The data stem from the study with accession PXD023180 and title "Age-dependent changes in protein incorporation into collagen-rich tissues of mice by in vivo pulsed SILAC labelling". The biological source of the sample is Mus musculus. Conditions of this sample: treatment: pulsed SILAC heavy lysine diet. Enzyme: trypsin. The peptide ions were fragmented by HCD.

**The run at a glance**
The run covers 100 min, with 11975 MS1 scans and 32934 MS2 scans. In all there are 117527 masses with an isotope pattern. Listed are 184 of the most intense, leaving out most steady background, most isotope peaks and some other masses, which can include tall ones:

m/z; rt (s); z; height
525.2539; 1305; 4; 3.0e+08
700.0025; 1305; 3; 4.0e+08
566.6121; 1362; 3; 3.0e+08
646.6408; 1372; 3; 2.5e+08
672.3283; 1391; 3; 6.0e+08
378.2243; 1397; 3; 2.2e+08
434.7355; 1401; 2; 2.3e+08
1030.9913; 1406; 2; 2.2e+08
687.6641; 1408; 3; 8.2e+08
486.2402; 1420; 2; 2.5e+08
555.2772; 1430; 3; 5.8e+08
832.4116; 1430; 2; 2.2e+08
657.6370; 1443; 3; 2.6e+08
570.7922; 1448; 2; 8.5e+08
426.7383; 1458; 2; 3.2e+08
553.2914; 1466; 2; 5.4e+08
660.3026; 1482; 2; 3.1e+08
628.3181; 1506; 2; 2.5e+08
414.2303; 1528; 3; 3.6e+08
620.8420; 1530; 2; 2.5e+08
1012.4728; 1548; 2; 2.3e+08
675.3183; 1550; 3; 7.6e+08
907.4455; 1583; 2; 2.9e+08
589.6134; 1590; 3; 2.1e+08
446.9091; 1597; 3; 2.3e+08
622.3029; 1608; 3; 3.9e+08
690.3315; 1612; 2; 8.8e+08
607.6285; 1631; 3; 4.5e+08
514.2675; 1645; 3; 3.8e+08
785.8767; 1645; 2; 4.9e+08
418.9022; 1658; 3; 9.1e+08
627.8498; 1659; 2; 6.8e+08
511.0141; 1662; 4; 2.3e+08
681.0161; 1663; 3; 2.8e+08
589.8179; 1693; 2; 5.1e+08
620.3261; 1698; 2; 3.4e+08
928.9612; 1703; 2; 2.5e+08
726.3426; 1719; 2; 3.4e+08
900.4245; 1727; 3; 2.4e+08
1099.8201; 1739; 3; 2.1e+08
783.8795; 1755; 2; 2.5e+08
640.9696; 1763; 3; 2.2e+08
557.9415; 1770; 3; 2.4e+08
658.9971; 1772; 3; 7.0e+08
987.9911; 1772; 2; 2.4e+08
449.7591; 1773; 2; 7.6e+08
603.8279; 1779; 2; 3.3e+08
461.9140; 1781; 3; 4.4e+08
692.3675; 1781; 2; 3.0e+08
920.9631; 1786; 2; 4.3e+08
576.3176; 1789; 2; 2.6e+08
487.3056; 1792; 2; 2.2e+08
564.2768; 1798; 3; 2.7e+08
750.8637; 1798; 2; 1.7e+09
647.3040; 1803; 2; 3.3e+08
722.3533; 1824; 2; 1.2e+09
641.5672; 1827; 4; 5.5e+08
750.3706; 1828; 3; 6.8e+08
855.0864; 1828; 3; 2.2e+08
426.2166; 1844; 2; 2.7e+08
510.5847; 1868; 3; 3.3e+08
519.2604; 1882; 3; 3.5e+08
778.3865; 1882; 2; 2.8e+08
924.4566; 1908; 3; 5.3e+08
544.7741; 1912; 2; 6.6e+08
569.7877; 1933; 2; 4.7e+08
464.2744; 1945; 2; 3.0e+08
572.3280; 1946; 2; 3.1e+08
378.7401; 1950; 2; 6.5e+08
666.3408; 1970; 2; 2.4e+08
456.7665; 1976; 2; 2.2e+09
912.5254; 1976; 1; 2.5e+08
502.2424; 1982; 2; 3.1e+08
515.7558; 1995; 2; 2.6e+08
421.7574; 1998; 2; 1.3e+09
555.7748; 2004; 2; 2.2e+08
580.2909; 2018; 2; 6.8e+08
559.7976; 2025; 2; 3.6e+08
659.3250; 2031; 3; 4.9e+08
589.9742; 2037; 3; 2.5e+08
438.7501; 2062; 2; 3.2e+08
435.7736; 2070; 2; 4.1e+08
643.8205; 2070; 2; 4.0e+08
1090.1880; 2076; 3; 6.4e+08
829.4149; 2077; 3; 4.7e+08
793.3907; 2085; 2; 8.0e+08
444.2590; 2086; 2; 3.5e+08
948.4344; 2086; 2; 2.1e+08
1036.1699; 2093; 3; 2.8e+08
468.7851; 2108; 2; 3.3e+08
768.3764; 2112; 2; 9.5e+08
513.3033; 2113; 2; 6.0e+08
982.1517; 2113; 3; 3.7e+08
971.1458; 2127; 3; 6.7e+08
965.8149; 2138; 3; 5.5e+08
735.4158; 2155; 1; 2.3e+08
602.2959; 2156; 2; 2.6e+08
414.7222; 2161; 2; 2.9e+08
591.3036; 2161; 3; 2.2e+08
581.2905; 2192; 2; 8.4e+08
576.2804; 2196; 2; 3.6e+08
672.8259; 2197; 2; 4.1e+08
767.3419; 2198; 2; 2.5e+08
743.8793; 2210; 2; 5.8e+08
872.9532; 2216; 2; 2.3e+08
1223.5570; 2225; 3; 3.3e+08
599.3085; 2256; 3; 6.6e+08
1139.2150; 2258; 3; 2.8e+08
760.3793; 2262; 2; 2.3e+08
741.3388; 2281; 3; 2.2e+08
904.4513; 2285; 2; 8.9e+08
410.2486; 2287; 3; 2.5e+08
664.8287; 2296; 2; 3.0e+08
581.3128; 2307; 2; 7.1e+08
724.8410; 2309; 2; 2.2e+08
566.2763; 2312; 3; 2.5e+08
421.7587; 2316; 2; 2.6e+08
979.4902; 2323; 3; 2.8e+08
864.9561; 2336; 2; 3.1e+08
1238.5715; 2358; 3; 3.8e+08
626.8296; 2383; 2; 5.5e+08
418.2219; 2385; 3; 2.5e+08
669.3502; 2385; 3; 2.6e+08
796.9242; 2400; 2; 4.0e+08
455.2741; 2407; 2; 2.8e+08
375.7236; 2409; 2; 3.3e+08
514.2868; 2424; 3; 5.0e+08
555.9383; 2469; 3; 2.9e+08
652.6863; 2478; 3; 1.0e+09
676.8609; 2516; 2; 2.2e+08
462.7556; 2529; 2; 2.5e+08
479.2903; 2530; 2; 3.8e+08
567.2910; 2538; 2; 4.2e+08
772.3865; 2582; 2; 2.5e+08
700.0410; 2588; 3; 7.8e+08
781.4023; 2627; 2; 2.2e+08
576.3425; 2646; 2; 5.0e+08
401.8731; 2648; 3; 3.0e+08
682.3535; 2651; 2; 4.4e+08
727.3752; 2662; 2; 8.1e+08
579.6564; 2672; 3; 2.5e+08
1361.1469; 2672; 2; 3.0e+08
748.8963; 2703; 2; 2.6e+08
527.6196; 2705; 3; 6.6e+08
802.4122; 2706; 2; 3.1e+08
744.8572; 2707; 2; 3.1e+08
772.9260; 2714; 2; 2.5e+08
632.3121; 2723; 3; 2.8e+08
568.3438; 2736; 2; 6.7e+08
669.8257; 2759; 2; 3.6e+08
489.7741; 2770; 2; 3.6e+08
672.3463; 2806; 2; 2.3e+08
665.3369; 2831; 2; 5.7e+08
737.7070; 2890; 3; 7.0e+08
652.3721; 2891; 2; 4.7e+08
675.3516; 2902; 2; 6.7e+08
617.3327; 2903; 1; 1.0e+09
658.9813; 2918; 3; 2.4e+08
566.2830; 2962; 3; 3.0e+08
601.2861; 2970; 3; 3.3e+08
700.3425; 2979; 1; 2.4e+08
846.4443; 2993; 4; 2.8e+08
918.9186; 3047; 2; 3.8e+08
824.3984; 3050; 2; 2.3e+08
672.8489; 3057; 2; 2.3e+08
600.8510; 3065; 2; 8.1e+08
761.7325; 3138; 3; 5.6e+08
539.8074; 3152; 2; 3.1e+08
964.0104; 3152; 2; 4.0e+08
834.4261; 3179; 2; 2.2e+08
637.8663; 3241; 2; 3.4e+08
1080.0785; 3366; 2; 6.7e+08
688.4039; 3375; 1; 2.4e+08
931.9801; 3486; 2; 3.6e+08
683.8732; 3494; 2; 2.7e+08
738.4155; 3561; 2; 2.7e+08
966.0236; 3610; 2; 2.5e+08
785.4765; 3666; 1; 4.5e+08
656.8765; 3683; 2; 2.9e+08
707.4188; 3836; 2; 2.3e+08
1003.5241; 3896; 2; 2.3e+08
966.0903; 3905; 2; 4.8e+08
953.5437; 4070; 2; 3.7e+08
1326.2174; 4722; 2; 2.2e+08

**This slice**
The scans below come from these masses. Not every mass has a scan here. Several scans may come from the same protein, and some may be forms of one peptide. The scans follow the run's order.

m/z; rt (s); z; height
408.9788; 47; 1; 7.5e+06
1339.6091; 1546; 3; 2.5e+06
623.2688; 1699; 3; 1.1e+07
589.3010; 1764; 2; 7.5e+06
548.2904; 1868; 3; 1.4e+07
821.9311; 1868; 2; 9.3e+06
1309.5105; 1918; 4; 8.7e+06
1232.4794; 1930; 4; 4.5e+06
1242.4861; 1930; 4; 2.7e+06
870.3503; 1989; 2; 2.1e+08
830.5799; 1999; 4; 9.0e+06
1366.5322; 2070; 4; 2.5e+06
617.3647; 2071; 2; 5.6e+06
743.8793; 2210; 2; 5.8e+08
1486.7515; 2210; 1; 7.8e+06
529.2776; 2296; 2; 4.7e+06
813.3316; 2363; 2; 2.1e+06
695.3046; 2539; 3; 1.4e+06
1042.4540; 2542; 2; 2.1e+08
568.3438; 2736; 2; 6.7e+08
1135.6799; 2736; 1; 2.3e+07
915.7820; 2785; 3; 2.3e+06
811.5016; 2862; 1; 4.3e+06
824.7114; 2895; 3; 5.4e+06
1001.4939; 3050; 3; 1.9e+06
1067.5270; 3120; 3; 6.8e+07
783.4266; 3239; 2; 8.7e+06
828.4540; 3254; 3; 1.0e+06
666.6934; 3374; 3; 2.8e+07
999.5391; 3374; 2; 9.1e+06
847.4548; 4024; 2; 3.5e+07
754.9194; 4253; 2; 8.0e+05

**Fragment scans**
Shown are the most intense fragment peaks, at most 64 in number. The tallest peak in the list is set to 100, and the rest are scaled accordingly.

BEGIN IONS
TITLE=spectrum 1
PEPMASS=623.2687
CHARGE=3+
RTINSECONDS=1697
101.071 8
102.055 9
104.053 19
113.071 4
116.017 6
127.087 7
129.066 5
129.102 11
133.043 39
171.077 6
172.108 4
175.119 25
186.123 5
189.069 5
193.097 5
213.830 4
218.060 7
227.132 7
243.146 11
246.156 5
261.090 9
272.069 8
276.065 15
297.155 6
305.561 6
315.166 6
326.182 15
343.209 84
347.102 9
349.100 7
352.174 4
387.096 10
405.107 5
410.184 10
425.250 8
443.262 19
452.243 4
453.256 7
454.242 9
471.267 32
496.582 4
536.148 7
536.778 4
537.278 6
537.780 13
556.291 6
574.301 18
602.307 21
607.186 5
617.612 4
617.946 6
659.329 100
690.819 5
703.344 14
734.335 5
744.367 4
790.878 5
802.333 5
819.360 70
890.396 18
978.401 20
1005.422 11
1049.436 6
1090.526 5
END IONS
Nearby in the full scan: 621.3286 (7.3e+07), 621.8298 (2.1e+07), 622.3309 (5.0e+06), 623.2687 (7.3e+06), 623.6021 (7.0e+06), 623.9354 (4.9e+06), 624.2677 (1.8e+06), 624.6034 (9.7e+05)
Peptide: KNTVMEC[Carbamidomethyl]DAC[Carbamidomethyl]GMQPAR (firm, 99%)
Protein: Cartilage oligomeric matrix protein (Comp, Q9R0G6)
Peak annotations: 175.12 = y1; 246.16 = y2; 343.21 = y3; 172.11 = y3^2+; 471.27 = y4; 602.31 = y5; 659.33 = y6; 819.36 = y7; 410.18 = y7^2+; 890.40 = y8; 1005.42 = y9; 243.15 = b2; 443.26 = b4; 574.30 = b5; 703.34 = b6; 352.17 = b6^2+; 978.40 = b8; 1049.44 = b9; 453.26 = y4-H2O; 454.24 = y4-NH3; 802.33 = y7-NH3; 113.07 = b2-H2O^2+; 326.18 = b3-H2O; 425.25 = b4-H2O; 556.29 = b5-H2O; 189.07 = internal GM; 218.06 = internal C[Carbamidomethyl]G; 261.09 = internal ME; 276.07 = internal C[Carbamidomethyl]D; 297.16 = internal QPA; 315.17 = internal NTV; 347.10 = internal C[Carbamidomethyl]DA; 349.10 = internal C[Carbamidomethyl]GM; 387.10 = internal EC[Carbamidomethyl]D-H2O; 405.11 = internal EC[Carbamidomethyl]D; 536.15 = internal MEC[Carbamidomethyl]D; 101.07 = imm. Q; 102.06 = imm. E; 104.05 = imm. M; 133.04 = imm. C(cam)

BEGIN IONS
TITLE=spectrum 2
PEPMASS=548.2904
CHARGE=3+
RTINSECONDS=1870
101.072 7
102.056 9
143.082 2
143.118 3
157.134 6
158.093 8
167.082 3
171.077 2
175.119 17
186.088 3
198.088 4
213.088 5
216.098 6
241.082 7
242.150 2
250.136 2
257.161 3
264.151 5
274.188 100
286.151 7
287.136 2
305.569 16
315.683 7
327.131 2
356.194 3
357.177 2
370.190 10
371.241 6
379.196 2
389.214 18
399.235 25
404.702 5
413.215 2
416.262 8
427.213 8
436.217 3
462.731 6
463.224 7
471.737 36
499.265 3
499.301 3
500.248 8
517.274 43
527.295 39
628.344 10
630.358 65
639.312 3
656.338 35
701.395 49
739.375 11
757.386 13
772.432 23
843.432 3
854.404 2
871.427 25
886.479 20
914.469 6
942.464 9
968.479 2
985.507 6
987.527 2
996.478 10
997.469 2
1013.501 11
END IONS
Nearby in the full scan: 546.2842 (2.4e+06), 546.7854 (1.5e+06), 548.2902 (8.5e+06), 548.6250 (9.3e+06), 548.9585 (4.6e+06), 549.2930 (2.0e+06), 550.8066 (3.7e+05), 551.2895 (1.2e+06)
Peptide: RELQETNAALQDVR (firm, 99%)
Protein: Cartilage oligomeric matrix protein (Comp, Q9R0G6)
Peak annotations: 175.12 = y1; 274.19 = y2; 389.21 = y3; 517.27 = y4; 630.36 = y5; 315.68 = y5^2+; 701.40 = y6; 772.43 = y7; 886.48 = y8; 987.53 = y9; 286.15 = b2; 399.24 = b3; 527.30 = b4; 264.15 = b4^2+; 656.34 = b5; 757.39 = b6; 379.20 = b6^2+; 871.43 = b7; 436.22 = b7^2+; 942.46 = b8; 471.74 = b8^2+; 1013.50 = b9; 158.09 = y1-NH3; 257.16 = y2-NH3; 499.27 = y4-H2O; 500.25 = y4-NH3; 250.14 = y4-H2O^2+; 639.31 = b5-NH3; 739.38 = b6-H2O; 370.19 = b6-H2O^2+; 854.40 = b7-NH3; 427.21 = b7-H2O^2+; 462.73 = b8-H2O^2+; 463.22 = b8-NH3^2+; 996.48 = b9-NH3; 371.24 = a3; 499.30 = a4; 628.34 = a5; 843.43 = a7; 914.47 = a8; 985.51 = a9; 143.08 = internal AA; 186.09 = internal NA; 198.09 = internal TN-H2O; 216.10 = internal TN; 242.15 = internal LQ; 287.14 = internal TNA; 357.18 = internal LQD; 101.07 = imm. Q; 102.06 = imm. E

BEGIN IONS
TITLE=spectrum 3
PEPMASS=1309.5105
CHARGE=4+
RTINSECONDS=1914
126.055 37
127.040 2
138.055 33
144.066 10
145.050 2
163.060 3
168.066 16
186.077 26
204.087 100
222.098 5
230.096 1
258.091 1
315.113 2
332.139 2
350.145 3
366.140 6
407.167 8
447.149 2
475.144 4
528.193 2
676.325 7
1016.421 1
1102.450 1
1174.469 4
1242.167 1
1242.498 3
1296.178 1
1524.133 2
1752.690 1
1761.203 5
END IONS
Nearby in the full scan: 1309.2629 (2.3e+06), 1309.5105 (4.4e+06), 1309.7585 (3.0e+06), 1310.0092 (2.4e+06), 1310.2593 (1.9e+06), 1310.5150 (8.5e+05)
Peptide: none found

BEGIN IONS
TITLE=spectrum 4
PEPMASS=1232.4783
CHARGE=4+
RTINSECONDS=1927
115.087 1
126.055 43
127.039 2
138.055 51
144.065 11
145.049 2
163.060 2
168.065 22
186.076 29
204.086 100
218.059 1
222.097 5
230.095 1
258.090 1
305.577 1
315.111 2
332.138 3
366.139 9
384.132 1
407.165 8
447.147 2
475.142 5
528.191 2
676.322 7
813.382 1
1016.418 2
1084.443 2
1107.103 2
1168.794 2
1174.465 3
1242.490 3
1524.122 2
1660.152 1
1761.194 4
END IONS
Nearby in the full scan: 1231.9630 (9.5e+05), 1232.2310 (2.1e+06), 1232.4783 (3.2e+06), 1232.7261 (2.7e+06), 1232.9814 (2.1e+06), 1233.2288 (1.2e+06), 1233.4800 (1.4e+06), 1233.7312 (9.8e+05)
Peptide: no peptide assigned

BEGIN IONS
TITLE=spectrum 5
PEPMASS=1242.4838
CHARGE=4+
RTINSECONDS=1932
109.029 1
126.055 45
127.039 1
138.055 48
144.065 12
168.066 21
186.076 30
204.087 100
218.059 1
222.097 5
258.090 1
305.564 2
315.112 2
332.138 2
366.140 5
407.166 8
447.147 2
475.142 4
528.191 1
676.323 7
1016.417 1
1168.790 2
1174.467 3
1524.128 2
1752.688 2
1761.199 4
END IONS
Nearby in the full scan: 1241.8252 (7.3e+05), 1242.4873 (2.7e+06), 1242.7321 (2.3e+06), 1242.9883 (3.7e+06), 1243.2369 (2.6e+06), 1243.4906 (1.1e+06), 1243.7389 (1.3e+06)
Peptide: no peptide assigned

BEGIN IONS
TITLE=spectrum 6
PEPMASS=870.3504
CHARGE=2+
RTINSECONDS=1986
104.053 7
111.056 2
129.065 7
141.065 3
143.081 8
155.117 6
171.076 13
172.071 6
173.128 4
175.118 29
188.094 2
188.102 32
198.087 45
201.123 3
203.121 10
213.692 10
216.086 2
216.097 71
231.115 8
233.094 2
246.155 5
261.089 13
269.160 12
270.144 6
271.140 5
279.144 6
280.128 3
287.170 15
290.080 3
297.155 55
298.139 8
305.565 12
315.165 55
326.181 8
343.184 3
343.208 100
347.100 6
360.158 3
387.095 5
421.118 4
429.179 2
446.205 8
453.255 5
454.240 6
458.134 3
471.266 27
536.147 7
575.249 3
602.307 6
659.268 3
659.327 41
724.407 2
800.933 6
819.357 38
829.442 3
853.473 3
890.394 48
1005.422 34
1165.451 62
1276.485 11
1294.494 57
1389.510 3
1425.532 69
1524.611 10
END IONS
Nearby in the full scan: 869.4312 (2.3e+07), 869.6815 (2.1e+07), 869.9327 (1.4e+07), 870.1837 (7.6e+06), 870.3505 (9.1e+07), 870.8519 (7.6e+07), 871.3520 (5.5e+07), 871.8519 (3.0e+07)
Compared with scan 1, the neutral mass is about 128.10 Da lighter. Shared peaks include that scan's y2, y3, y4, y5, y6, y7, y8 and y9. Moved by the same mass: scan 1's b4 to 315.17 (b3 here), b5 to 446.21 (b4 here), b6 to 575.25 (b5 here).
Peptide: NTVMEC[Carbamidomethyl]DAC[Carbamidomethyl]GMQPAR (firm, 99%)
Protein: Cartilage oligomeric matrix protein (Comp, Q9R0G6)
Peak annotations: 175.12 = y1; 246.16 = y2; 343.21 = y3; 471.27 = y4; 602.31 = y5; 659.33 = y6; 819.36 = y7; 890.39 = y8; 1005.42 = y9; 1165.45 = y10; 1294.49 = y11; 1425.53 = y12; 1524.61 = y13; 216.10 = b2; 315.17 = b3; 446.21 = b4; 575.25 = b5; 326.18 = y3-NH3; 453.26 = y4-H2O; 454.24 = y4-NH3; 1276.49 = y11-H2O; 198.09 = b2-H2O; 297.16 = b3-H2O; 298.14 = b3-NH3; 429.18 = b4-NH3; 188.10 = a2; 287.17 = a3; 173.13 = internal TV-CO; 201.12 = internal TV; 203.12 = internal VM-CO; 231.12 = internal VM; 233.09 = internal ME-CO; 261.09 = internal ME; 290.08 = internal EC[Carbamidomethyl]; 347.10 = internal C[Carbamidomethyl]DA; 360.16 = internal VME; 421.12 = internal MEC[Carbamidomethyl]; 536.15 = internal MEC[Carbamidomethyl]D; 104.05 = imm. M

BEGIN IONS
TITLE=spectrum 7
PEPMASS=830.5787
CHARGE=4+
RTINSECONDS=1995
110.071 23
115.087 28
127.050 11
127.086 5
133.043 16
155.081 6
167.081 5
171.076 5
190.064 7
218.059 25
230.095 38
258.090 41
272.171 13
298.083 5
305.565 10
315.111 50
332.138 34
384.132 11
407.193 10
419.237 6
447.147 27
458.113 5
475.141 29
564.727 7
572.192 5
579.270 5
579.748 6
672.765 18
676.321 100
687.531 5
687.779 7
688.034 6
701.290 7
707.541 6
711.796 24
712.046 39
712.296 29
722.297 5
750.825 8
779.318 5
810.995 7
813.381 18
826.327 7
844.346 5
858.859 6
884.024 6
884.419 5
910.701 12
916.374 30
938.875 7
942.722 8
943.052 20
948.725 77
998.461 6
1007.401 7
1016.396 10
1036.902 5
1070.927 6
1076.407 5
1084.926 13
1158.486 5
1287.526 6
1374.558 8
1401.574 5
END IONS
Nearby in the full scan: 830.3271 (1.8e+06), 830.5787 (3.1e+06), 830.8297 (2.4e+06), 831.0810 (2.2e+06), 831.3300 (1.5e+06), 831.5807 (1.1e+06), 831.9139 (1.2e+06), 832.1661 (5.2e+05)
Peptide: C[Carbamidomethyl]GPC[Carbamidomethyl]PPGYTGN[Deamidated]GSHC[Carbamidomethyl]TDVNEC[Carbamidomethyl]NAHPC[Carbamidomethyl]FPR (fair, 80%)
Protein: Cartilage oligomeric matrix protein (Comp, Q9R0G6), if the peptide is right
Peak annotations: 272.17 = y2; 419.24 = y3; 579.27 = y4; 676.32 = y5; 813.38 = y6; 407.19 = y6^2+; 884.42 = y7; 998.46 = y8; 1158.49 = y9; 579.75 = y9^2+; 1287.53 = y10; 1401.57 = y11; 701.29 = y11^2+; 750.83 = y12^2+; 858.86 = y14^2+; 938.88 = y15^2+; 1007.40 = y16^2+; 811.00 = y21^3+; 1374.56 = y24^2+; 218.06 = b2; 315.11 = b3; 475.14 = b4; 572.19 = b5; 1070.93 = y18-NH3^2+; 133.04 = a1; 190.06 = a2; 447.15 = a4; 826.33 = precursor-NH3^4+; 127.09 = internal GP-CO; 155.08 = internal GP; 230.10 = internal PC[Carbamidomethyl]-CO; 258.09 = internal PC[Carbamidomethyl]; 110.07 = imm. H

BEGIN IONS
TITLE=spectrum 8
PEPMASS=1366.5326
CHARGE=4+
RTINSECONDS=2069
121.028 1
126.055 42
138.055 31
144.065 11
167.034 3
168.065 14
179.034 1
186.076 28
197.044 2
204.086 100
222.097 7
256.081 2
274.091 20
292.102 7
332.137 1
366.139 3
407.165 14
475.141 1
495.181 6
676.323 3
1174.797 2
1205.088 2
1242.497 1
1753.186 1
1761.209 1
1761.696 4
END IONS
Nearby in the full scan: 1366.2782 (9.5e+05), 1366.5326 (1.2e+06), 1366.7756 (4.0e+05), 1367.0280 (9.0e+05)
Peptide: unidentified

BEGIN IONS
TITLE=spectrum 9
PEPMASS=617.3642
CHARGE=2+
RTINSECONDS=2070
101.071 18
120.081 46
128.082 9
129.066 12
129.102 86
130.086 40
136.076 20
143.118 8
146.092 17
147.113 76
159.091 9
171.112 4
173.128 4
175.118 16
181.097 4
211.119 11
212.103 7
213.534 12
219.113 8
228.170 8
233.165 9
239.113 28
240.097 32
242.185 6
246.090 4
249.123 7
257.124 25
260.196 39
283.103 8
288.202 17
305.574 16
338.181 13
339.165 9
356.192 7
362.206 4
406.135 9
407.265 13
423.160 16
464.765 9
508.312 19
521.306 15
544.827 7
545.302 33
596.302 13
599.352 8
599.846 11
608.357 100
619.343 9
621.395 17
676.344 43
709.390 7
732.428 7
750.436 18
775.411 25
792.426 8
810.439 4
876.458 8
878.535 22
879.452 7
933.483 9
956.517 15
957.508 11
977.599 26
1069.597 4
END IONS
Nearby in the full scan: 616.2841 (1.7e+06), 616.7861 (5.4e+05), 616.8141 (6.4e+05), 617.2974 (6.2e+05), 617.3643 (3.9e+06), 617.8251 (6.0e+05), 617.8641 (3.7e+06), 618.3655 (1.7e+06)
Peptide: QQVKEITFLK (firm, 99%)
Protein: Cartilage oligomeric matrix protein (Comp, Q9R0G6)
Peak annotations: 147.11 = y1; 260.20 = y2; 407.27 = y3; 508.31 = y4; 621.40 = y5; 750.44 = y6; 878.54 = y7; 977.60 = y8; 257.12 = b2; 356.19 = b3; 129.10 = y1-H2O; 130.09 = y1-NH3; 242.19 = y2-H2O; 732.43 = y6-H2O; 239.11 = b2-H2O; 240.10 = b2-NH3; 338.18 = b3-H2O; 339.17 = b3-NH3; 596.30 = b5-NH3; 709.39 = b6-NH3; 810.44 = b7-NH3; 956.52 = b8-H2O; 957.51 = b8-NH3; 1069.60 = b9-H2O; 101.07 = a1; 608.36 = precursor-H2O^2+; 228.17 = internal VK; 249.12 = internal TF; 362.21 = internal ITF; 120.08 = imm. F

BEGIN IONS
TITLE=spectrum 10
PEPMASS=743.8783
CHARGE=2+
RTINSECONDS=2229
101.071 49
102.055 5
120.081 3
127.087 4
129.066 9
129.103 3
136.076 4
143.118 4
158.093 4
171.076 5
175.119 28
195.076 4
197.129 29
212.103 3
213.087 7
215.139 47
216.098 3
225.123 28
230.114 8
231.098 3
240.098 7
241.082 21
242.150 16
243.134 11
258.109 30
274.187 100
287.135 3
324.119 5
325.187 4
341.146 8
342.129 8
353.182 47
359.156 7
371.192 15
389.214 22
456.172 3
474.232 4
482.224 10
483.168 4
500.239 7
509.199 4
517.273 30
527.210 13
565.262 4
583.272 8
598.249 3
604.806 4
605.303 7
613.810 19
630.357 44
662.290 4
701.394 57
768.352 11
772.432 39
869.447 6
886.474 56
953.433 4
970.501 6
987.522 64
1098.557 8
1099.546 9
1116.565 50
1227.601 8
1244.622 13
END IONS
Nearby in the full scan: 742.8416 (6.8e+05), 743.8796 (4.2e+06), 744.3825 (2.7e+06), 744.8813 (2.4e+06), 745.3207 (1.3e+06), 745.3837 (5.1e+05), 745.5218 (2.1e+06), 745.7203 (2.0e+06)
Compared with scan 2, the neutral mass is about 156.11 Da lighter. Shared peaks include that scan's y2, y3, y4, y5, y6, y7, y8 and y9. Shifted by that mass: scan 2's b3 to 243.13 (b2 here), b4 to 371.19 (b3 here), b5 to 500.24 (b4 here).
Peptide: ELQETNAALQDVR (firm, 99%)
Protein: Cartilage oligomeric matrix protein (Comp, Q9R0G6)
Peak annotations: 175.12 = y1; 274.19 = y2; 389.21 = y3; 517.27 = y4; 630.36 = y5; 701.39 = y6; 772.43 = y7; 886.47 = y8; 987.52 = y9; 1116.57 = y10; 1244.62 = y11; 243.13 = b2; 371.19 = b3; 500.24 = b4; 158.09 = y1-NH3; 869.45 = y8-NH3; 1099.55 = y10-NH3; 1227.60 = y11-NH3; 613.81 = y11-H2O^2+; 225.12 = b2-H2O; 353.18 = b3-H2O; 482.22 = b4-H2O; 583.27 = b5-H2O; 768.35 = b7-H2O; 102.06 = a1; 215.14 = a2; 213.09 = internal ET-H2O; 216.10 = internal TN; 230.11 = internal QE-CO; 231.10 = internal ET; 240.10 = internal QE-H2O; 242.15 = internal LQ; 258.11 = internal QE; 287.14 = internal TNA; 341.15 = internal QET-H2O; 359.16 = internal QET; 101.07 = imm. Q

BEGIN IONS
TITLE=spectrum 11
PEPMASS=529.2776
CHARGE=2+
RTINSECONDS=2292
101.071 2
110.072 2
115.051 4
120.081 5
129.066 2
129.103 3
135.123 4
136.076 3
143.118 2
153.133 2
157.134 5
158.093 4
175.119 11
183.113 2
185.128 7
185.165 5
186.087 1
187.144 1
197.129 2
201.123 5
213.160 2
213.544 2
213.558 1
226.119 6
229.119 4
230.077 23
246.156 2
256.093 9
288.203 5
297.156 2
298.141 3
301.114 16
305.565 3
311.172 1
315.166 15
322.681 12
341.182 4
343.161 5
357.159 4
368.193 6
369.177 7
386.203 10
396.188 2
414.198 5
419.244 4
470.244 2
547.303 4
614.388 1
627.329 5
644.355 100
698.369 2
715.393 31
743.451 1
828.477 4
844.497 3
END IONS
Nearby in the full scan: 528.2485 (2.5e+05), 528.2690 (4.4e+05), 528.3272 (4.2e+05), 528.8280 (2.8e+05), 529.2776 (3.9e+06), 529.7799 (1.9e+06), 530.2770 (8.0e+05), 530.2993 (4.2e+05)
Peptide: GGDLAPQMLR (firm, 99%)
Protein: Cartilage oligomeric matrix protein (Comp, Q9R0G6)
Peak annotations: 175.12 = y1; 288.20 = y2; 419.24 = y3; 547.30 = y4; 644.36 = y5; 322.68 = y5^2+; 715.39 = y6; 828.48 = y7; 115.05 = b2; 230.08 = b3; 343.16 = b4; 414.20 = b5; 158.09 = y1-NH3; 627.33 = y5-NH3; 698.37 = y6-NH3; 396.19 = b5-H2O; 315.17 = a4; 386.20 = a5; 157.13 = internal LA-CO; 185.13 = internal LA; 201.12 = internal DL-CO; 226.12 = internal PQ; 229.12 = internal DL; 297.16 = internal APQ; 357.16 = internal PQM; 470.24 = internal PQML; 101.07 = imm. Q

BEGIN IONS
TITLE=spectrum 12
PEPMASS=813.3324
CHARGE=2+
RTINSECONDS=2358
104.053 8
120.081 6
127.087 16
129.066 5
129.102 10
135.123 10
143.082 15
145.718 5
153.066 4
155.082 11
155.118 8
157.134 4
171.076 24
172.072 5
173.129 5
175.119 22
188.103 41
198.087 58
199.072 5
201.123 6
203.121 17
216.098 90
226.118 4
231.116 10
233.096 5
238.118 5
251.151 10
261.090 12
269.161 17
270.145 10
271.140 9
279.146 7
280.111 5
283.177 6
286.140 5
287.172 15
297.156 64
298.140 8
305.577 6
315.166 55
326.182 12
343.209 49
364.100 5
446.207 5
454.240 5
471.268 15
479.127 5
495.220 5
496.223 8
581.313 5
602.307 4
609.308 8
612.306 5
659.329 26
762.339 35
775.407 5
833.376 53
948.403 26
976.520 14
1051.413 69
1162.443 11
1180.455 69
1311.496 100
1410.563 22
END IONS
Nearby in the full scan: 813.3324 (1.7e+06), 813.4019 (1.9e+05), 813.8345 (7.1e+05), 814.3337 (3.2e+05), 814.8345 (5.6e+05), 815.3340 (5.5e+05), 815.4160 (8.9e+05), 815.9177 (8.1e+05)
Against scan 6, this peptide measures about 114.04 Da lighter. Shared peaks include that scan's b2, b3, b4, y1, y3, y4, y5 and y6. Shifted by that mass: scan 6's y10 to 1051.41, y11 to 1180.46, y12 to 1311.50, y13 to 1410.56.
Peptide: NTVMECDACGMQPAR (firm, 99%)
Protein: Cartilage oligomeric matrix protein (Comp, Q9R0G6)
Peak annotations: 175.12 = y1; 343.21 = y3; 471.27 = y4; 602.31 = y5; 659.33 = y6; 762.34 = y7; 833.38 = y8; 948.40 = y9; 1051.41 = y10; 1180.46 = y11; 1311.50 = y12; 1410.56 = y13; 216.10 = b2; 315.17 = b3; 446.21 = b4; 326.18 = y3-NH3; 454.24 = y4-NH3; 1162.44 = y11-H2O; 198.09 = b2-H2O; 199.07 = b2-NH3; 297.16 = b3-H2O; 298.14 = b3-NH3; 188.10 = a2; 287.17 = a3; 173.13 = internal TV-CO; 201.12 = internal TV; 203.12 = internal VM-CO; 226.12 = internal QP; 231.12 = internal VM; 233.10 = internal ME-CO; 261.09 = internal ME; 364.10 = internal MEC; 479.13 = internal MECD; 104.05 = imm. M

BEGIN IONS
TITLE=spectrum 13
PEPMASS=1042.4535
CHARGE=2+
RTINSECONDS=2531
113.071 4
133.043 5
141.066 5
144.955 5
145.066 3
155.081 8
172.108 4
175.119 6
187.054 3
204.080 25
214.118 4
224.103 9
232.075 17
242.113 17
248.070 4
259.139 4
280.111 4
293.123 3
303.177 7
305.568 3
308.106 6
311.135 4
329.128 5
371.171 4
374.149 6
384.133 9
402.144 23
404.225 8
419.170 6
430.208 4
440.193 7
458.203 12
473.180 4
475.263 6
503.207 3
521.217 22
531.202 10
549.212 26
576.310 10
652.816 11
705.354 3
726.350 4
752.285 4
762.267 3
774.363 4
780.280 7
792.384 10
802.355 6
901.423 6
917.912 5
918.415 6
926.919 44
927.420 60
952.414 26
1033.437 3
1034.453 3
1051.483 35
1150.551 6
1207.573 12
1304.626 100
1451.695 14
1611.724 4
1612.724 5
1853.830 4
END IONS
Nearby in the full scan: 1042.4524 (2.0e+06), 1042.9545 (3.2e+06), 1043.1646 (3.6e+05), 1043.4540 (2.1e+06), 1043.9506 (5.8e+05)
Peptide: C[Carbamidomethyl]APGSC[Carbamidomethyl]FPGVVC[Carbamidomethyl]SETATGAR (firm, 99%)
Protein: Cartilage oligomeric matrix protein (Comp, Q9R0G6)
Peak annotations: 175.12 = y1; 303.18 = y3; 404.23 = y4; 475.26 = y5; 576.31 = y6; 705.35 = y7; 792.38 = y8; 952.41 = y9; 1051.48 = y10; 1150.55 = y11; 1207.57 = y12; 1304.63 = y13; 652.82 = y13^2+; 1451.70 = y14; 726.35 = y14^2+; 1611.72 = y15; 926.92 = y18^2+; 232.08 = b2; 329.13 = b3; 473.18 = b5; 780.28 = b7; 1034.45 = y10-NH3; 917.91 = y18-H2O^2+; 762.27 = b7-H2O; 133.04 = a1; 204.08 = a2; 752.29 = a7; 155.08 = internal PG; 224.10 = internal PGS-H2O; 242.11 = internal PGS; 248.07 = internal SC[Carbamidomethyl]; 280.11 = internal C[Carbamidomethyl]F-CO; 308.11 = internal C[Carbamidomethyl]F; 402.14 = internal PGSC[Carbamidomethyl]; 549.21 = internal PGSC[Carbamidomethyl]F; 918.42 = y18-H2O^2+ isotope; 927.42 = y18^2+ isotope; 1612.72 = y15 isotope

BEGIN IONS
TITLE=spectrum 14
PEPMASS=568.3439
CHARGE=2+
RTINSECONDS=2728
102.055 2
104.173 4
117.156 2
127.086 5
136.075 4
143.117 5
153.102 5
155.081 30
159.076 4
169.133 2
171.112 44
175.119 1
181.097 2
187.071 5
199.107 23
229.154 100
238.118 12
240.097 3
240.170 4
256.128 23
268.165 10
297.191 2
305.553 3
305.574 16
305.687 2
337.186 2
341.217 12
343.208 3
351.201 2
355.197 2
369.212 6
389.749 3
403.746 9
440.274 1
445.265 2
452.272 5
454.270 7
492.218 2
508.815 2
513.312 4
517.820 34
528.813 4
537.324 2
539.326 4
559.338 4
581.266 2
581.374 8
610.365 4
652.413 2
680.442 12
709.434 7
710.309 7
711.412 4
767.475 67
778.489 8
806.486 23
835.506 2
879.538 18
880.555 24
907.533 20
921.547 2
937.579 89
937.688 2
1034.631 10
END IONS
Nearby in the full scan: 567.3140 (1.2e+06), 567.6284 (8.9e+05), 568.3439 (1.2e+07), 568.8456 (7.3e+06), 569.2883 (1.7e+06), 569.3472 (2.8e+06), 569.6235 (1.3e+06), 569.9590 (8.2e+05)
Peptide: TPGLSVRPVPL (firm, 99%)
Protein: Cartilage oligomeric matrix protein (Comp, Q9R0G6)
Peak annotations: 229.15 = y2; 581.37 = y5; 680.44 = y6; 767.48 = y7; 880.56 = y8; 937.58 = y9; 1034.63 = y10; 517.82 = y10^2+; 199.11 = b2; 256.13 = b3; 369.21 = b4; 711.41 = b7; 907.53 = b9; 454.27 = b9^2+; 508.82 = y10-H2O^2+; 181.10 = b2-H2O; 238.12 = b3-H2O; 351.20 = b4-H2O; 445.27 = b9-H2O^2+; 171.11 = a2; 341.22 = a4; 879.54 = a9; 559.34 = precursor-H2O^2+; 127.09 = internal PG-CO; 155.08 = internal PG; 268.17 = internal PGL; 343.21 = internal SVR; 355.20 = internal PGLS; 610.37 = internal PGLSVR

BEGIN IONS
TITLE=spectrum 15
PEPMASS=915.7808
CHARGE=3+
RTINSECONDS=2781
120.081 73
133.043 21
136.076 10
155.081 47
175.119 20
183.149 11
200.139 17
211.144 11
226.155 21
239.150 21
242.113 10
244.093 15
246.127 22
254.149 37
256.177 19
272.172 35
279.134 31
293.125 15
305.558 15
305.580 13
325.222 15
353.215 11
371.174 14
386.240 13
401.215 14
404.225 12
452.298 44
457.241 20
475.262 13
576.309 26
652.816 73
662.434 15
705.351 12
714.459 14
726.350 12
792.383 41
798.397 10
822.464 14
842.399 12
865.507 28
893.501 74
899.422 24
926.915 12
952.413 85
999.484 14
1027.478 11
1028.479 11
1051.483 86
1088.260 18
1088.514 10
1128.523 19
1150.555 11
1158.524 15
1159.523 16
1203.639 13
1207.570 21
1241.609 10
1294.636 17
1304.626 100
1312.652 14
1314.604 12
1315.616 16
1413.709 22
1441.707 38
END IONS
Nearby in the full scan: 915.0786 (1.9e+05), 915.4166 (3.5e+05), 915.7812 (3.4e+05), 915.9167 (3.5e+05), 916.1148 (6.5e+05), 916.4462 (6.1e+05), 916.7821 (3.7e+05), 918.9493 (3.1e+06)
Relative to scan 13, the neutral mass is about 661.43 Da heavier. Recurring here: that scan's y9, y10, y11, y12, y13, y13^2+, y14^2+ and y18^2+. Moved by the same mass: that scan's b2 to 893.50 (b8 here), b7 to 1441.71 (b13 here).
Peptide: VRPVPLC[Carbamidomethyl]APGSC[Carbamidomethyl]FPGVVC[Carbamidomethyl]SETATGAR (firm, 99%)
Protein: Cartilage oligomeric matrix protein (Comp, Q9R0G6)
Peak annotations: 175.12 = y1; 404.23 = y4; 475.26 = y5; 576.31 = y6; 705.35 = y7; 792.38 = y8; 952.41 = y9; 1051.48 = y10; 1150.56 = y11; 1207.57 = y12; 1304.63 = y13; 652.82 = y13^2+; 726.35 = y14^2+; 926.92 = y18^2+; 256.18 = b2; 452.30 = b4; 662.43 = b6; 822.46 = b7; 893.50 = b8; 1294.64 = b12; 1441.71 = b13; 798.40 = b15^2+; 239.15 = b2-NH3; 120.08 = b2-NH3^2+; 865.51 = a8; 1413.71 = a13; 155.08 = internal PG; 183.15 = internal PL-CO; 211.14 = internal PL; 242.11 = internal PGS; 254.15 = internal PGV; 353.22 = internal PGVV; 371.17 = internal PLC[Carbamidomethyl]; 401.22 = internal FPGV; 133.04 = imm. C(cam)

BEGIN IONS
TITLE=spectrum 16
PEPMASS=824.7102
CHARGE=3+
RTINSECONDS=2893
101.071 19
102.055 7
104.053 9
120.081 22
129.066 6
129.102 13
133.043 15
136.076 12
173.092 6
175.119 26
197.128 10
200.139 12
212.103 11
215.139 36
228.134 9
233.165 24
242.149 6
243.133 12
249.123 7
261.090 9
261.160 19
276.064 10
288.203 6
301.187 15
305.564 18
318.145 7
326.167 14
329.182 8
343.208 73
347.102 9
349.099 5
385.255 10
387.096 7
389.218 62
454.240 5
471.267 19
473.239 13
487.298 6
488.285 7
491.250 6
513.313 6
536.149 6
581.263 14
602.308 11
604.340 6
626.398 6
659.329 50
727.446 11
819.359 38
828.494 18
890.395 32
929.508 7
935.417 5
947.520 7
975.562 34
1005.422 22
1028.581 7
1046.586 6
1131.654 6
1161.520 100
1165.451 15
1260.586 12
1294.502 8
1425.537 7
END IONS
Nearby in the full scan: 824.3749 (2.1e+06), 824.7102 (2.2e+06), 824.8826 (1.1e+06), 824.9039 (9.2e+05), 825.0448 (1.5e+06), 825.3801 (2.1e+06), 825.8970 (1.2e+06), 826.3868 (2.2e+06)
Peptide: EITFLKNTVMEC[Carbamidomethyl]DAC[Carbamidomethyl]GMQPAR isolated at M+1 (firm, 99%)
Protein: Cartilage oligomeric matrix protein (Comp, Q9R0G6)
Peak annotations: 175.12 = y1; 343.21 = y3; 471.27 = y4; 602.31 = y5; 659.33 = y6; 819.36 = y7; 890.40 = y8; 1005.42 = y9; 1165.45 = y10; 1294.50 = y11; 1425.54 = y12; 243.13 = b2; 491.25 = b4; 604.34 = b5; 947.52 = b8; 1046.59 = b9; 935.42 = b16^2+; 454.24 = y4-NH3; 326.17 = b3-H2O; 473.24 = b4-H2O; 929.51 = b8-H2O; 1028.58 = b9-H2O; 102.06 = a1; 215.14 = a2; 233.17 = internal FL-CO; 249.12 = internal TF; 261.09 = internal ME; 261.16 = internal FL; 276.06 = internal C[Carbamidomethyl]D; 347.10 = internal C[Carbamidomethyl]DA; 349.10 = internal C[Carbamidomethyl]GM; 536.15 = internal MEC[Carbamidomethyl]D; 101.07 = imm. Q; 104.05 = imm. M; 120.08 = imm. F; 133.04 = imm. C(cam)

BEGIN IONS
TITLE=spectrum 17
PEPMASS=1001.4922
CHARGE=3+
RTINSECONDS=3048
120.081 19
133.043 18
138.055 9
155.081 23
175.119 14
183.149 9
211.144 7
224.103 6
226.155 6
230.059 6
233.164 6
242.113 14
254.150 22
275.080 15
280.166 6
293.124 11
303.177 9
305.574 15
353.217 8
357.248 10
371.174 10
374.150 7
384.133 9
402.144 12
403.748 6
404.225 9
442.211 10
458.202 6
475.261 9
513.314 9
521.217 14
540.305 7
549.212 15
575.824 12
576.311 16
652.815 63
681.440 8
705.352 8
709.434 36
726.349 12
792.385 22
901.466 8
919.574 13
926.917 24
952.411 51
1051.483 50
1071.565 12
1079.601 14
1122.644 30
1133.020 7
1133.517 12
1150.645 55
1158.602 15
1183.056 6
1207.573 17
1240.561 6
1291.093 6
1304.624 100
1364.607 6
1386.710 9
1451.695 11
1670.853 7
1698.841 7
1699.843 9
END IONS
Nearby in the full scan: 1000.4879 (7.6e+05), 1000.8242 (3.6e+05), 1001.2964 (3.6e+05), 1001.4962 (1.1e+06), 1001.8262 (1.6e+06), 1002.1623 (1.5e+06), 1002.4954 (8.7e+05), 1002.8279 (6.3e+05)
Compared with scan 15, this peptide measures about 257.13 Da heavier. The peaks in common include that scan's y8, y9, y10, y12, y13, y13^2+, y14^2+ and y18^2+. Moved by the same mass: that scan's b2 to 513.31 (b5 here), b4 to 709.43 (b7 here), b6 to 919.57 (b9 here), b7 to 1079.60 (b10 here), b8 to 1150.65 (b11 here).
Peptide: GLSVRPVPLC[Carbamidomethyl]APGSC[Carbamidomethyl]FPGVVC[Carbamidomethyl]SETATGAR (firm, 99%)
Protein: Cartilage oligomeric matrix protein (Comp, Q9R0G6)
Peak annotations: 175.12 = y1; 303.18 = y3; 404.23 = y4; 475.26 = y5; 576.31 = y6; 705.35 = y7; 792.39 = y8; 952.41 = y9; 1051.48 = y10; 1207.57 = y12; 1304.62 = y13; 652.82 = y13^2+; 1451.70 = y14; 726.35 = y14^2+; 926.92 = y18^2+; 513.31 = b5; 709.43 = b7; 403.75 = b8^2+; 919.57 = b9; 1079.60 = b10; 540.31 = b10^2+; 1150.65 = b11; 575.82 = b11^2+; 1698.84 = b16; 1133.52 = y11-NH3; 681.44 = a7; 1122.64 = a11; 1670.85 = a16; 155.08 = internal PG; 183.15 = internal PL-CO; 211.14 = internal PL; 224.10 = internal PGS-H2O; 242.11 = internal PGS; 254.15 = internal PGV; 353.22 = internal PGVV; 371.17 = internal PLC[Carbamidomethyl]; 402.14 = internal PGSC[Carbamidomethyl]; 442.21 = internal PLC[Carbamidomethyl]A; 549.21 = internal PGSC[Carbamidomethyl]F; 120.08 = imm. F; 133.04 = imm. C(cam); 1699.84 = b16 isotope

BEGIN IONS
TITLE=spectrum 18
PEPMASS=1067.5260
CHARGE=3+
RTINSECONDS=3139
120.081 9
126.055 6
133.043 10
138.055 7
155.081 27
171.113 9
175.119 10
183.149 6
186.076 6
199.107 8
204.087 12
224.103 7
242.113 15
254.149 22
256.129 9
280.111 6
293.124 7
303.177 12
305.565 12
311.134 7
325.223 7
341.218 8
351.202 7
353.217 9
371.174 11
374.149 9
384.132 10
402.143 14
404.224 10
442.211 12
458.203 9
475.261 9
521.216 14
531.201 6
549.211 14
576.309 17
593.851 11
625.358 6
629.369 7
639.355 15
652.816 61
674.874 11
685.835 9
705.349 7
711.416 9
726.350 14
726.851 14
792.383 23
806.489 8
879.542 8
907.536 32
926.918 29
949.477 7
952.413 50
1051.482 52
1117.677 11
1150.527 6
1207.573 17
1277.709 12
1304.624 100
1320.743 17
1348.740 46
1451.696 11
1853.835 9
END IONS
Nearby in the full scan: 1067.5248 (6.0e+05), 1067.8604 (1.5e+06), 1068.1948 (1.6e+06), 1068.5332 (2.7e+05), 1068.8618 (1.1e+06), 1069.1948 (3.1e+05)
Compared with scan 17, this peptide measures about 198.10 Da heavier. Shared peaks include that scan's y9, y10, y12, y13, y13^2+, y14, y14^2+ and y18^2+. Shifted by that mass, divided by the ion's charge: scan 17's b5 to 711.42 (b7 here), b7 to 907.54 (b9 here), b9 to 1117.68 (b11 here), b10 to 1277.71 (b12 here), b10^2+ to 639.36 (b12^2+ here).
Peptide: TPGLSVRPVPLC[Carbamidomethyl]APGSC[Carbamidomethyl]FPGVVC[Carbamidomethyl]SETATGAR (firm, 99%)
Protein: Cartilage oligomeric matrix protein (Comp, Q9R0G6)
Peak annotations: 175.12 = y1; 303.18 = y3; 404.22 = y4; 475.26 = y5; 576.31 = y6; 705.35 = y7; 792.38 = y8; 952.41 = y9; 1051.48 = y10; 1207.57 = y12; 1304.62 = y13; 652.82 = y13^2+; 1451.70 = y14; 726.35 = y14^2+; 926.92 = y18^2+; 199.11 = b2; 256.13 = b3; 711.42 = b7; 907.54 = b9; 1117.68 = b11; 1277.71 = b12; 639.36 = b12^2+; 1348.74 = b13; 674.87 = b13^2+; 351.20 = b4-H2O; 171.11 = a2; 879.54 = a9; 1320.74 = a13; 155.08 = internal PG; 224.10 = internal PGS-H2O; 242.11 = internal PGS; 254.15 = internal PGV; 353.22 = internal PGVV; 371.17 = internal PLC[Carbamidomethyl]; 402.14 = internal PGSC[Carbamidomethyl]; 442.21 = internal PLC[Carbamidomethyl]A; 549.21 = internal PGSC[Carbamidomethyl]F; 120.08 = imm. F; 133.04 = imm. C(cam); 726.85 = y14^2+ isotope

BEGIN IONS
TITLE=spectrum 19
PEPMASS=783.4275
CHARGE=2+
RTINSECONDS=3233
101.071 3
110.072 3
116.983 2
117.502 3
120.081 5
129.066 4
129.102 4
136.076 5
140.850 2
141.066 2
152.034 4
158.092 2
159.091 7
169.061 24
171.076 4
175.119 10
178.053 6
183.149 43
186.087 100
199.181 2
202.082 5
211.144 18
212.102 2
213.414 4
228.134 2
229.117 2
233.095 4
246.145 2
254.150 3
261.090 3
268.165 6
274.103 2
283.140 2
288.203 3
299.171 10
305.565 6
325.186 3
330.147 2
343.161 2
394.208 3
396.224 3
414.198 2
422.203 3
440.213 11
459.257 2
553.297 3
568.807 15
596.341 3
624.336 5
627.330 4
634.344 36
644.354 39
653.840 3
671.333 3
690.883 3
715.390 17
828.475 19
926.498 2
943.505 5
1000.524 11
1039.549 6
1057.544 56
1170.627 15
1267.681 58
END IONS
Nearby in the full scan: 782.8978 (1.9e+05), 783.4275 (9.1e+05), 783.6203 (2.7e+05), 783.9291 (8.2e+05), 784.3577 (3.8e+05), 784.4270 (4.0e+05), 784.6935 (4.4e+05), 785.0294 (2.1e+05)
Against scan 11, this peptide measures about 508.30 Da heavier. Shared peaks include scan 11's y1, y2, y5, y6 and y7.
Peptide: GQIPLGGDLAPQMLR (firm, 99%)
Protein: Cartilage oligomeric matrix protein (Comp, Q9R0G6)
Peak annotations: 175.12 = y1; 288.20 = y2; 644.35 = y5; 715.39 = y6; 828.48 = y7; 943.51 = y8; 1000.52 = y9; 1057.54 = y10; 1170.63 = y11; 1267.68 = y12; 634.34 = y12^2+; 690.88 = y13^2+; 186.09 = b2; 299.17 = b3; 396.22 = b4; 627.33 = y5-NH3; 169.06 = b2-NH3; 158.09 = a2; 183.15 = internal IP-CO; 211.14 = internal IP; 228.13 = internal LGG; 229.12 = internal DL; 268.17 = internal PLG; 325.19 = internal PLGG; 343.16 = internal LGGD; 440.21 = internal PLGGD; 553.30 = internal PLGGDL; 101.07 = imm. Q

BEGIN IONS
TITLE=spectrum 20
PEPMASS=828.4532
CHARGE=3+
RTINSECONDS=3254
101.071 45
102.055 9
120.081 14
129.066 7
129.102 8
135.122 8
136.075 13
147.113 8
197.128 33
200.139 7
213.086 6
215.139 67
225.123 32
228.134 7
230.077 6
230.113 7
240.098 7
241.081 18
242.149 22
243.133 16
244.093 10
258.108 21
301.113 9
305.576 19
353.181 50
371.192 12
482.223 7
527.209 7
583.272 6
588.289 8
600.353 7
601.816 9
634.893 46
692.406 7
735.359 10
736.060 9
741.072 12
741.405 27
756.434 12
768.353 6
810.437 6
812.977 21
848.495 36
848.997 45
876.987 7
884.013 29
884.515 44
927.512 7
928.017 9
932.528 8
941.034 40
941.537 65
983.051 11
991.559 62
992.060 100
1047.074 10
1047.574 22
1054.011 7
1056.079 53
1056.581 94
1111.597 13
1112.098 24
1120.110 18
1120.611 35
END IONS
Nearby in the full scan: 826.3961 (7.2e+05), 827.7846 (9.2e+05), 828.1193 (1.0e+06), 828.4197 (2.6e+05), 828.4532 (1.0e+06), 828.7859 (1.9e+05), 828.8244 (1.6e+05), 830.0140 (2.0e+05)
Peptide: ELQETNAALQDVRELLRQQVK isolated at M+2 (firm, 99%)
Protein: Cartilage oligomeric matrix protein (Comp, Q9R0G6)
Peak annotations: 147.11 = y1; 634.89 = y10^2+; 692.41 = y11^2+; 756.43 = y12^2+; 812.98 = y13^2+; 848.50 = y14^2+; 884.01 = y15^2+; 941.03 = y16^2+; 991.56 = y17^2+; 1056.08 = y18^2+; 1120.11 = y19^2+; 243.13 = b2; 371.19 = b3; 129.10 = y1-H2O; 932.53 = y16-NH3^2+; 983.05 = y17-NH3^2+; 1047.07 = y18-H2O^2+; 1047.57 = y18-NH3^2+; 1111.60 = y19-NH3^2+; 225.12 = b2-H2O; 353.18 = b3-H2O; 482.22 = b4-H2O; 583.27 = b5-H2O; 768.35 = b7-H2O; 102.06 = a1; 215.14 = a2; 200.14 = internal QV-CO; 228.13 = internal QV; 230.11 = internal QE-CO; 240.10 = internal QE-H2O; 242.15 = internal LQ; 244.09 = internal QD; 258.11 = internal QE; 101.07 = imm. Q; 849.00 = y14^2+ isotope; 884.52 = y15^2+ isotope; 941.54 = y16^2+ isotope; 992.06 = y17^2+ isotope; 1056.58 = y18^2+ isotope; 1112.10 = y19-NH3^2+ isotope; 1120.61 = y19^2+ isotope

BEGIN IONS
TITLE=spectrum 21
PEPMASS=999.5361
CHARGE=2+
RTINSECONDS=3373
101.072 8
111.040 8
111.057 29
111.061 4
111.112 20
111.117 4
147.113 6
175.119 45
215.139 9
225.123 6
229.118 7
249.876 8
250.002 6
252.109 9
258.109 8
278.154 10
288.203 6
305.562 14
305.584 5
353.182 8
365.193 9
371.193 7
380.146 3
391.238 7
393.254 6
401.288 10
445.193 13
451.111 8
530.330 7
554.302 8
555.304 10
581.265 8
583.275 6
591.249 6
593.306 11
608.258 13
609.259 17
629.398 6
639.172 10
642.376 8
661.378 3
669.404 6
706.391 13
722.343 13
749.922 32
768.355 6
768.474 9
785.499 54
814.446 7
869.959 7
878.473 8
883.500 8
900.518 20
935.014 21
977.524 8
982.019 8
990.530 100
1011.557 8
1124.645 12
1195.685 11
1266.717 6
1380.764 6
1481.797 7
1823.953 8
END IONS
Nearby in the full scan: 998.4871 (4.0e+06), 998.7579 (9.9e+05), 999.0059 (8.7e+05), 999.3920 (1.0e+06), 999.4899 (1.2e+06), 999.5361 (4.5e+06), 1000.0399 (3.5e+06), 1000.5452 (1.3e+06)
Relative to scan 10, this peptide measures about 511.32 Da heavier. The peaks in common include that scan's b3 and y1. Shifted by that mass: scan 10's y2 to 785.50 (y6 here).
Peptide: ELQETNAALQDVRELLR (firm, 99%)
Protein: Cartilage oligomeric matrix protein (Comp, Q9R0G6)
Peak annotations: 175.12 = y1; 288.20 = y2; 401.29 = y3; 530.33 = y4; 785.50 = y6; 642.38 = y11^2+; 749.92 = y13^2+; 814.45 = y14^2+; 878.47 = y15^2+; 935.01 = y16^2+; 371.19 = b3; 1823.95 = b16; 669.40 = y5-NH3; 768.47 = y6-NH3; 883.50 = y7-NH3; 1011.56 = y8-NH3; 1124.65 = y9-NH3; 1195.69 = y10-NH3; 1266.72 = y11-NH3; 1380.76 = y12-NH3; 1481.80 = y13-NH3; 869.96 = y15-NH3^2+; 225.12 = b2-H2O; 353.18 = b3-H2O; 583.28 = b5-H2O; 768.36 = b7-H2O; 215.14 = a2; 990.53 = precursor-H2O^2+; 258.11 = internal QE; 101.07 = imm. Q

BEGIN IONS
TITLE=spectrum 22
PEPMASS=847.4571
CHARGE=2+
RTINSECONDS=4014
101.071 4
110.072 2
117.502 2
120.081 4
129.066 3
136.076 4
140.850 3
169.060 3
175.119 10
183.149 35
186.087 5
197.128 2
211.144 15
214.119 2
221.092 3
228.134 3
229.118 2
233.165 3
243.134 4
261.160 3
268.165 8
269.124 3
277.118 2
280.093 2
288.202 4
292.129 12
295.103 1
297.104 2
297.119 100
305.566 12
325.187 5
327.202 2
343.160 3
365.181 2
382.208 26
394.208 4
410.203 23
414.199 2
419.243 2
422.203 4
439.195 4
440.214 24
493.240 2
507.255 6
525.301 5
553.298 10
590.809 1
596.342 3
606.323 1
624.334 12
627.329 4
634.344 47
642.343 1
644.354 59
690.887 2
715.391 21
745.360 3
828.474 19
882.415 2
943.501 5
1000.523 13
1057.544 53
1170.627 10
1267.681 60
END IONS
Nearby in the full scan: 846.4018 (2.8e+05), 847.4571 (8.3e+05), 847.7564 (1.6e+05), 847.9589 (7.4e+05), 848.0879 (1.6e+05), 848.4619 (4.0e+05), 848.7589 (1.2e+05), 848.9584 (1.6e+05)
Compared with scan 19, this peptide measures about 128.06 Da heavier. Recurring here: that scan's y7, y8, y9, y10, y11, y12, y12^2+ and y13^2+.
Peptide: QGQIPLGGDLAPQMLR (firm, 99%)
Protein: Cartilage oligomeric matrix protein (Comp, Q9R0G6)
Peak annotations: 175.12 = y1; 288.20 = y2; 419.24 = y3; 644.35 = y5; 715.39 = y6; 828.47 = y7; 943.50 = y8; 1000.52 = y9; 1057.54 = y10; 1170.63 = y11; 1267.68 = y12; 634.34 = y12^2+; 690.89 = y13^2+; 186.09 = b2; 627.33 = y5-NH3; 169.06 = b2-NH3; 297.12 = b3-NH3; 410.20 = b4-NH3; 507.26 = b5-NH3; 101.07 = a1; 183.15 = internal IP-CO; 211.14 = internal IP; 228.13 = internal LGG; 229.12 = internal DL; 268.17 = internal PLG; 325.19 = internal PLGG; 343.16 = internal LGGD; 440.21 = internal PLGGD; 553.30 = internal PLGGDL

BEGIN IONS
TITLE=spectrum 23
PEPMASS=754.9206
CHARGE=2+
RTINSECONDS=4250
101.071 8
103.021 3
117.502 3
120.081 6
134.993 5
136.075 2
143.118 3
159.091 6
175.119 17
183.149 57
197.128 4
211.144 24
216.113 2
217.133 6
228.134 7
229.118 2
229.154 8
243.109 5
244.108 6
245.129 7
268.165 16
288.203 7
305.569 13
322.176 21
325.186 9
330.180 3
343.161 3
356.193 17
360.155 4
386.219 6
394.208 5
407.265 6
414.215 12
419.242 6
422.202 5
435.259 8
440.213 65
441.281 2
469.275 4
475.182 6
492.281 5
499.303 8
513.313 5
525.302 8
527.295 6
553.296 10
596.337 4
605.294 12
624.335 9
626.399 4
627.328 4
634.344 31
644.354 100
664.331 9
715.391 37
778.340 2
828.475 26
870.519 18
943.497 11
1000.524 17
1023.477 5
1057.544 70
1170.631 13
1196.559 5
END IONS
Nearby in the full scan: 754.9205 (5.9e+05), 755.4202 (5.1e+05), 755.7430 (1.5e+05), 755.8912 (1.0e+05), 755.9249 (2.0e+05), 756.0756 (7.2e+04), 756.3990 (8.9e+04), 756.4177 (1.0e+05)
Compared with scan 19, this peptide measures about 57.01 Da lighter. Recurring here: scan 19's y5, y6, y7, y8, y9, y10, y11 and y12^2+.
Peptide: QIPLGGDLAPQMLR (good, 90%)
Protein: Cartilage oligomeric matrix protein (Comp, Q9R0G6)
Peak annotations: 175.12 = y1; 288.20 = y2; 419.24 = y3; 644.35 = y5; 715.39 = y6; 828.48 = y7; 943.50 = y8; 1000.52 = y9; 1057.54 = y10; 1170.63 = y11; 634.34 = y12^2+; 627.33 = y5-NH3; 322.18 = b3-NH3; 435.26 = b4-NH3; 492.28 = b5-NH3; 664.33 = b7-NH3; 101.07 = a1; 183.15 = internal IP-CO; 211.14 = internal IP; 228.13 = internal LGG; 229.12 = internal DL; 268.17 = internal PLG; 325.19 = internal PLGG; 343.16 = internal LGGD; 440.21 = internal PLGGD; 553.30 = internal PLGGDL

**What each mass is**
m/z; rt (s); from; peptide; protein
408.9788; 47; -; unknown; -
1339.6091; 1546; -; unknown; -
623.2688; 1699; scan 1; KNTVMEC[Carbamidomethyl]DAC[Carbamidomethyl]GMQPAR; Comp
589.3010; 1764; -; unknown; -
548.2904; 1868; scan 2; RELQETNAALQDVR; Comp
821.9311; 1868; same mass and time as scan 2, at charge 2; RELQETNAALQDVR; Comp
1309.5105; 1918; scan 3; unknown; -
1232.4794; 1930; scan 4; unknown; -
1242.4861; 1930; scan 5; unknown; -
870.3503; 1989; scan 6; NTVMEC[Carbamidomethyl]DAC[Carbamidomethyl]GMQPAR; Comp
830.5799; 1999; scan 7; C[Carbamidomethyl]GPC[Carbamidomethyl]PPGYTGN[Deamidated]GSHC[Carbamidomethyl]TDVNEC[Carbamidomethyl]NAHPC[Carbamidomethyl]FPR (uncertain); Comp, if the peptide is right
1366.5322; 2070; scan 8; unknown; -
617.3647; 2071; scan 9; QQVKEITFLK; Comp
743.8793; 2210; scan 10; ELQETNAALQDVR; Comp
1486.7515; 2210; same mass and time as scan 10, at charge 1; ELQETNAALQDVR; Comp
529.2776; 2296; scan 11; GGDLAPQMLR; Comp
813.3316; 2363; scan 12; NTVMECDACGMQPAR; Comp
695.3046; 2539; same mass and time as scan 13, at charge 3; C[Carbamidomethyl]APGSC[Carbamidomethyl]FPGVVC[Carbamidomethyl]SETATGAR; Comp
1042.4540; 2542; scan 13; C[Carbamidomethyl]APGSC[Carbamidomethyl]FPGVVC[Carbamidomethyl]SETATGAR; Comp
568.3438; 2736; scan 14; TPGLSVRPVPL; Comp
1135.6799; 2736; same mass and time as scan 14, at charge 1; TPGLSVRPVPL; Comp
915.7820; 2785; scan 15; VRPVPLC[Carbamidomethyl]APGSC[Carbamidomethyl]FPGVVC[Carbamidomethyl]SETATGAR; Comp
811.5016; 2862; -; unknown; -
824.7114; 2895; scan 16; EITFLKNTVMEC[Carbamidomethyl]DAC[Carbamidomethyl]GMQPAR isolated at M+1; Comp
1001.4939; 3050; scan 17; GLSVRPVPLC[Carbamidomethyl]APGSC[Carbamidomethyl]FPGVVC[Carbamidomethyl]SETATGAR; Comp
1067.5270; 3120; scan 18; TPGLSVRPVPLC[Carbamidomethyl]APGSC[Carbamidomethyl]FPGVVC[Carbamidomethyl]SETATGAR; Comp
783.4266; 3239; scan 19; GQIPLGGDLAPQMLR; Comp
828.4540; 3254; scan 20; ELQETNAALQDVRELLRQQVK isolated at M+2; Comp
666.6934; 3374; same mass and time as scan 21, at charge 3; ELQETNAALQDVRELLR; Comp
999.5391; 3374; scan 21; ELQETNAALQDVRELLR; Comp
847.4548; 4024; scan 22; QGQIPLGGDLAPQMLR; Comp
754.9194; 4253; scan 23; QIPLGGDLAPQMLR; Comp

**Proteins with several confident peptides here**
- Scans 1, 2, 6, 9, 10, 11, 12, 13, 14, 15, 16, 17, 18, 19, 20, 21, 22 and 23: 17 peptides of Cartilage oligomeric matrix protein (Comp, Q9R0G6). These scans cover residues 20-108 of its 755 residues. Scan 7 may belong here too.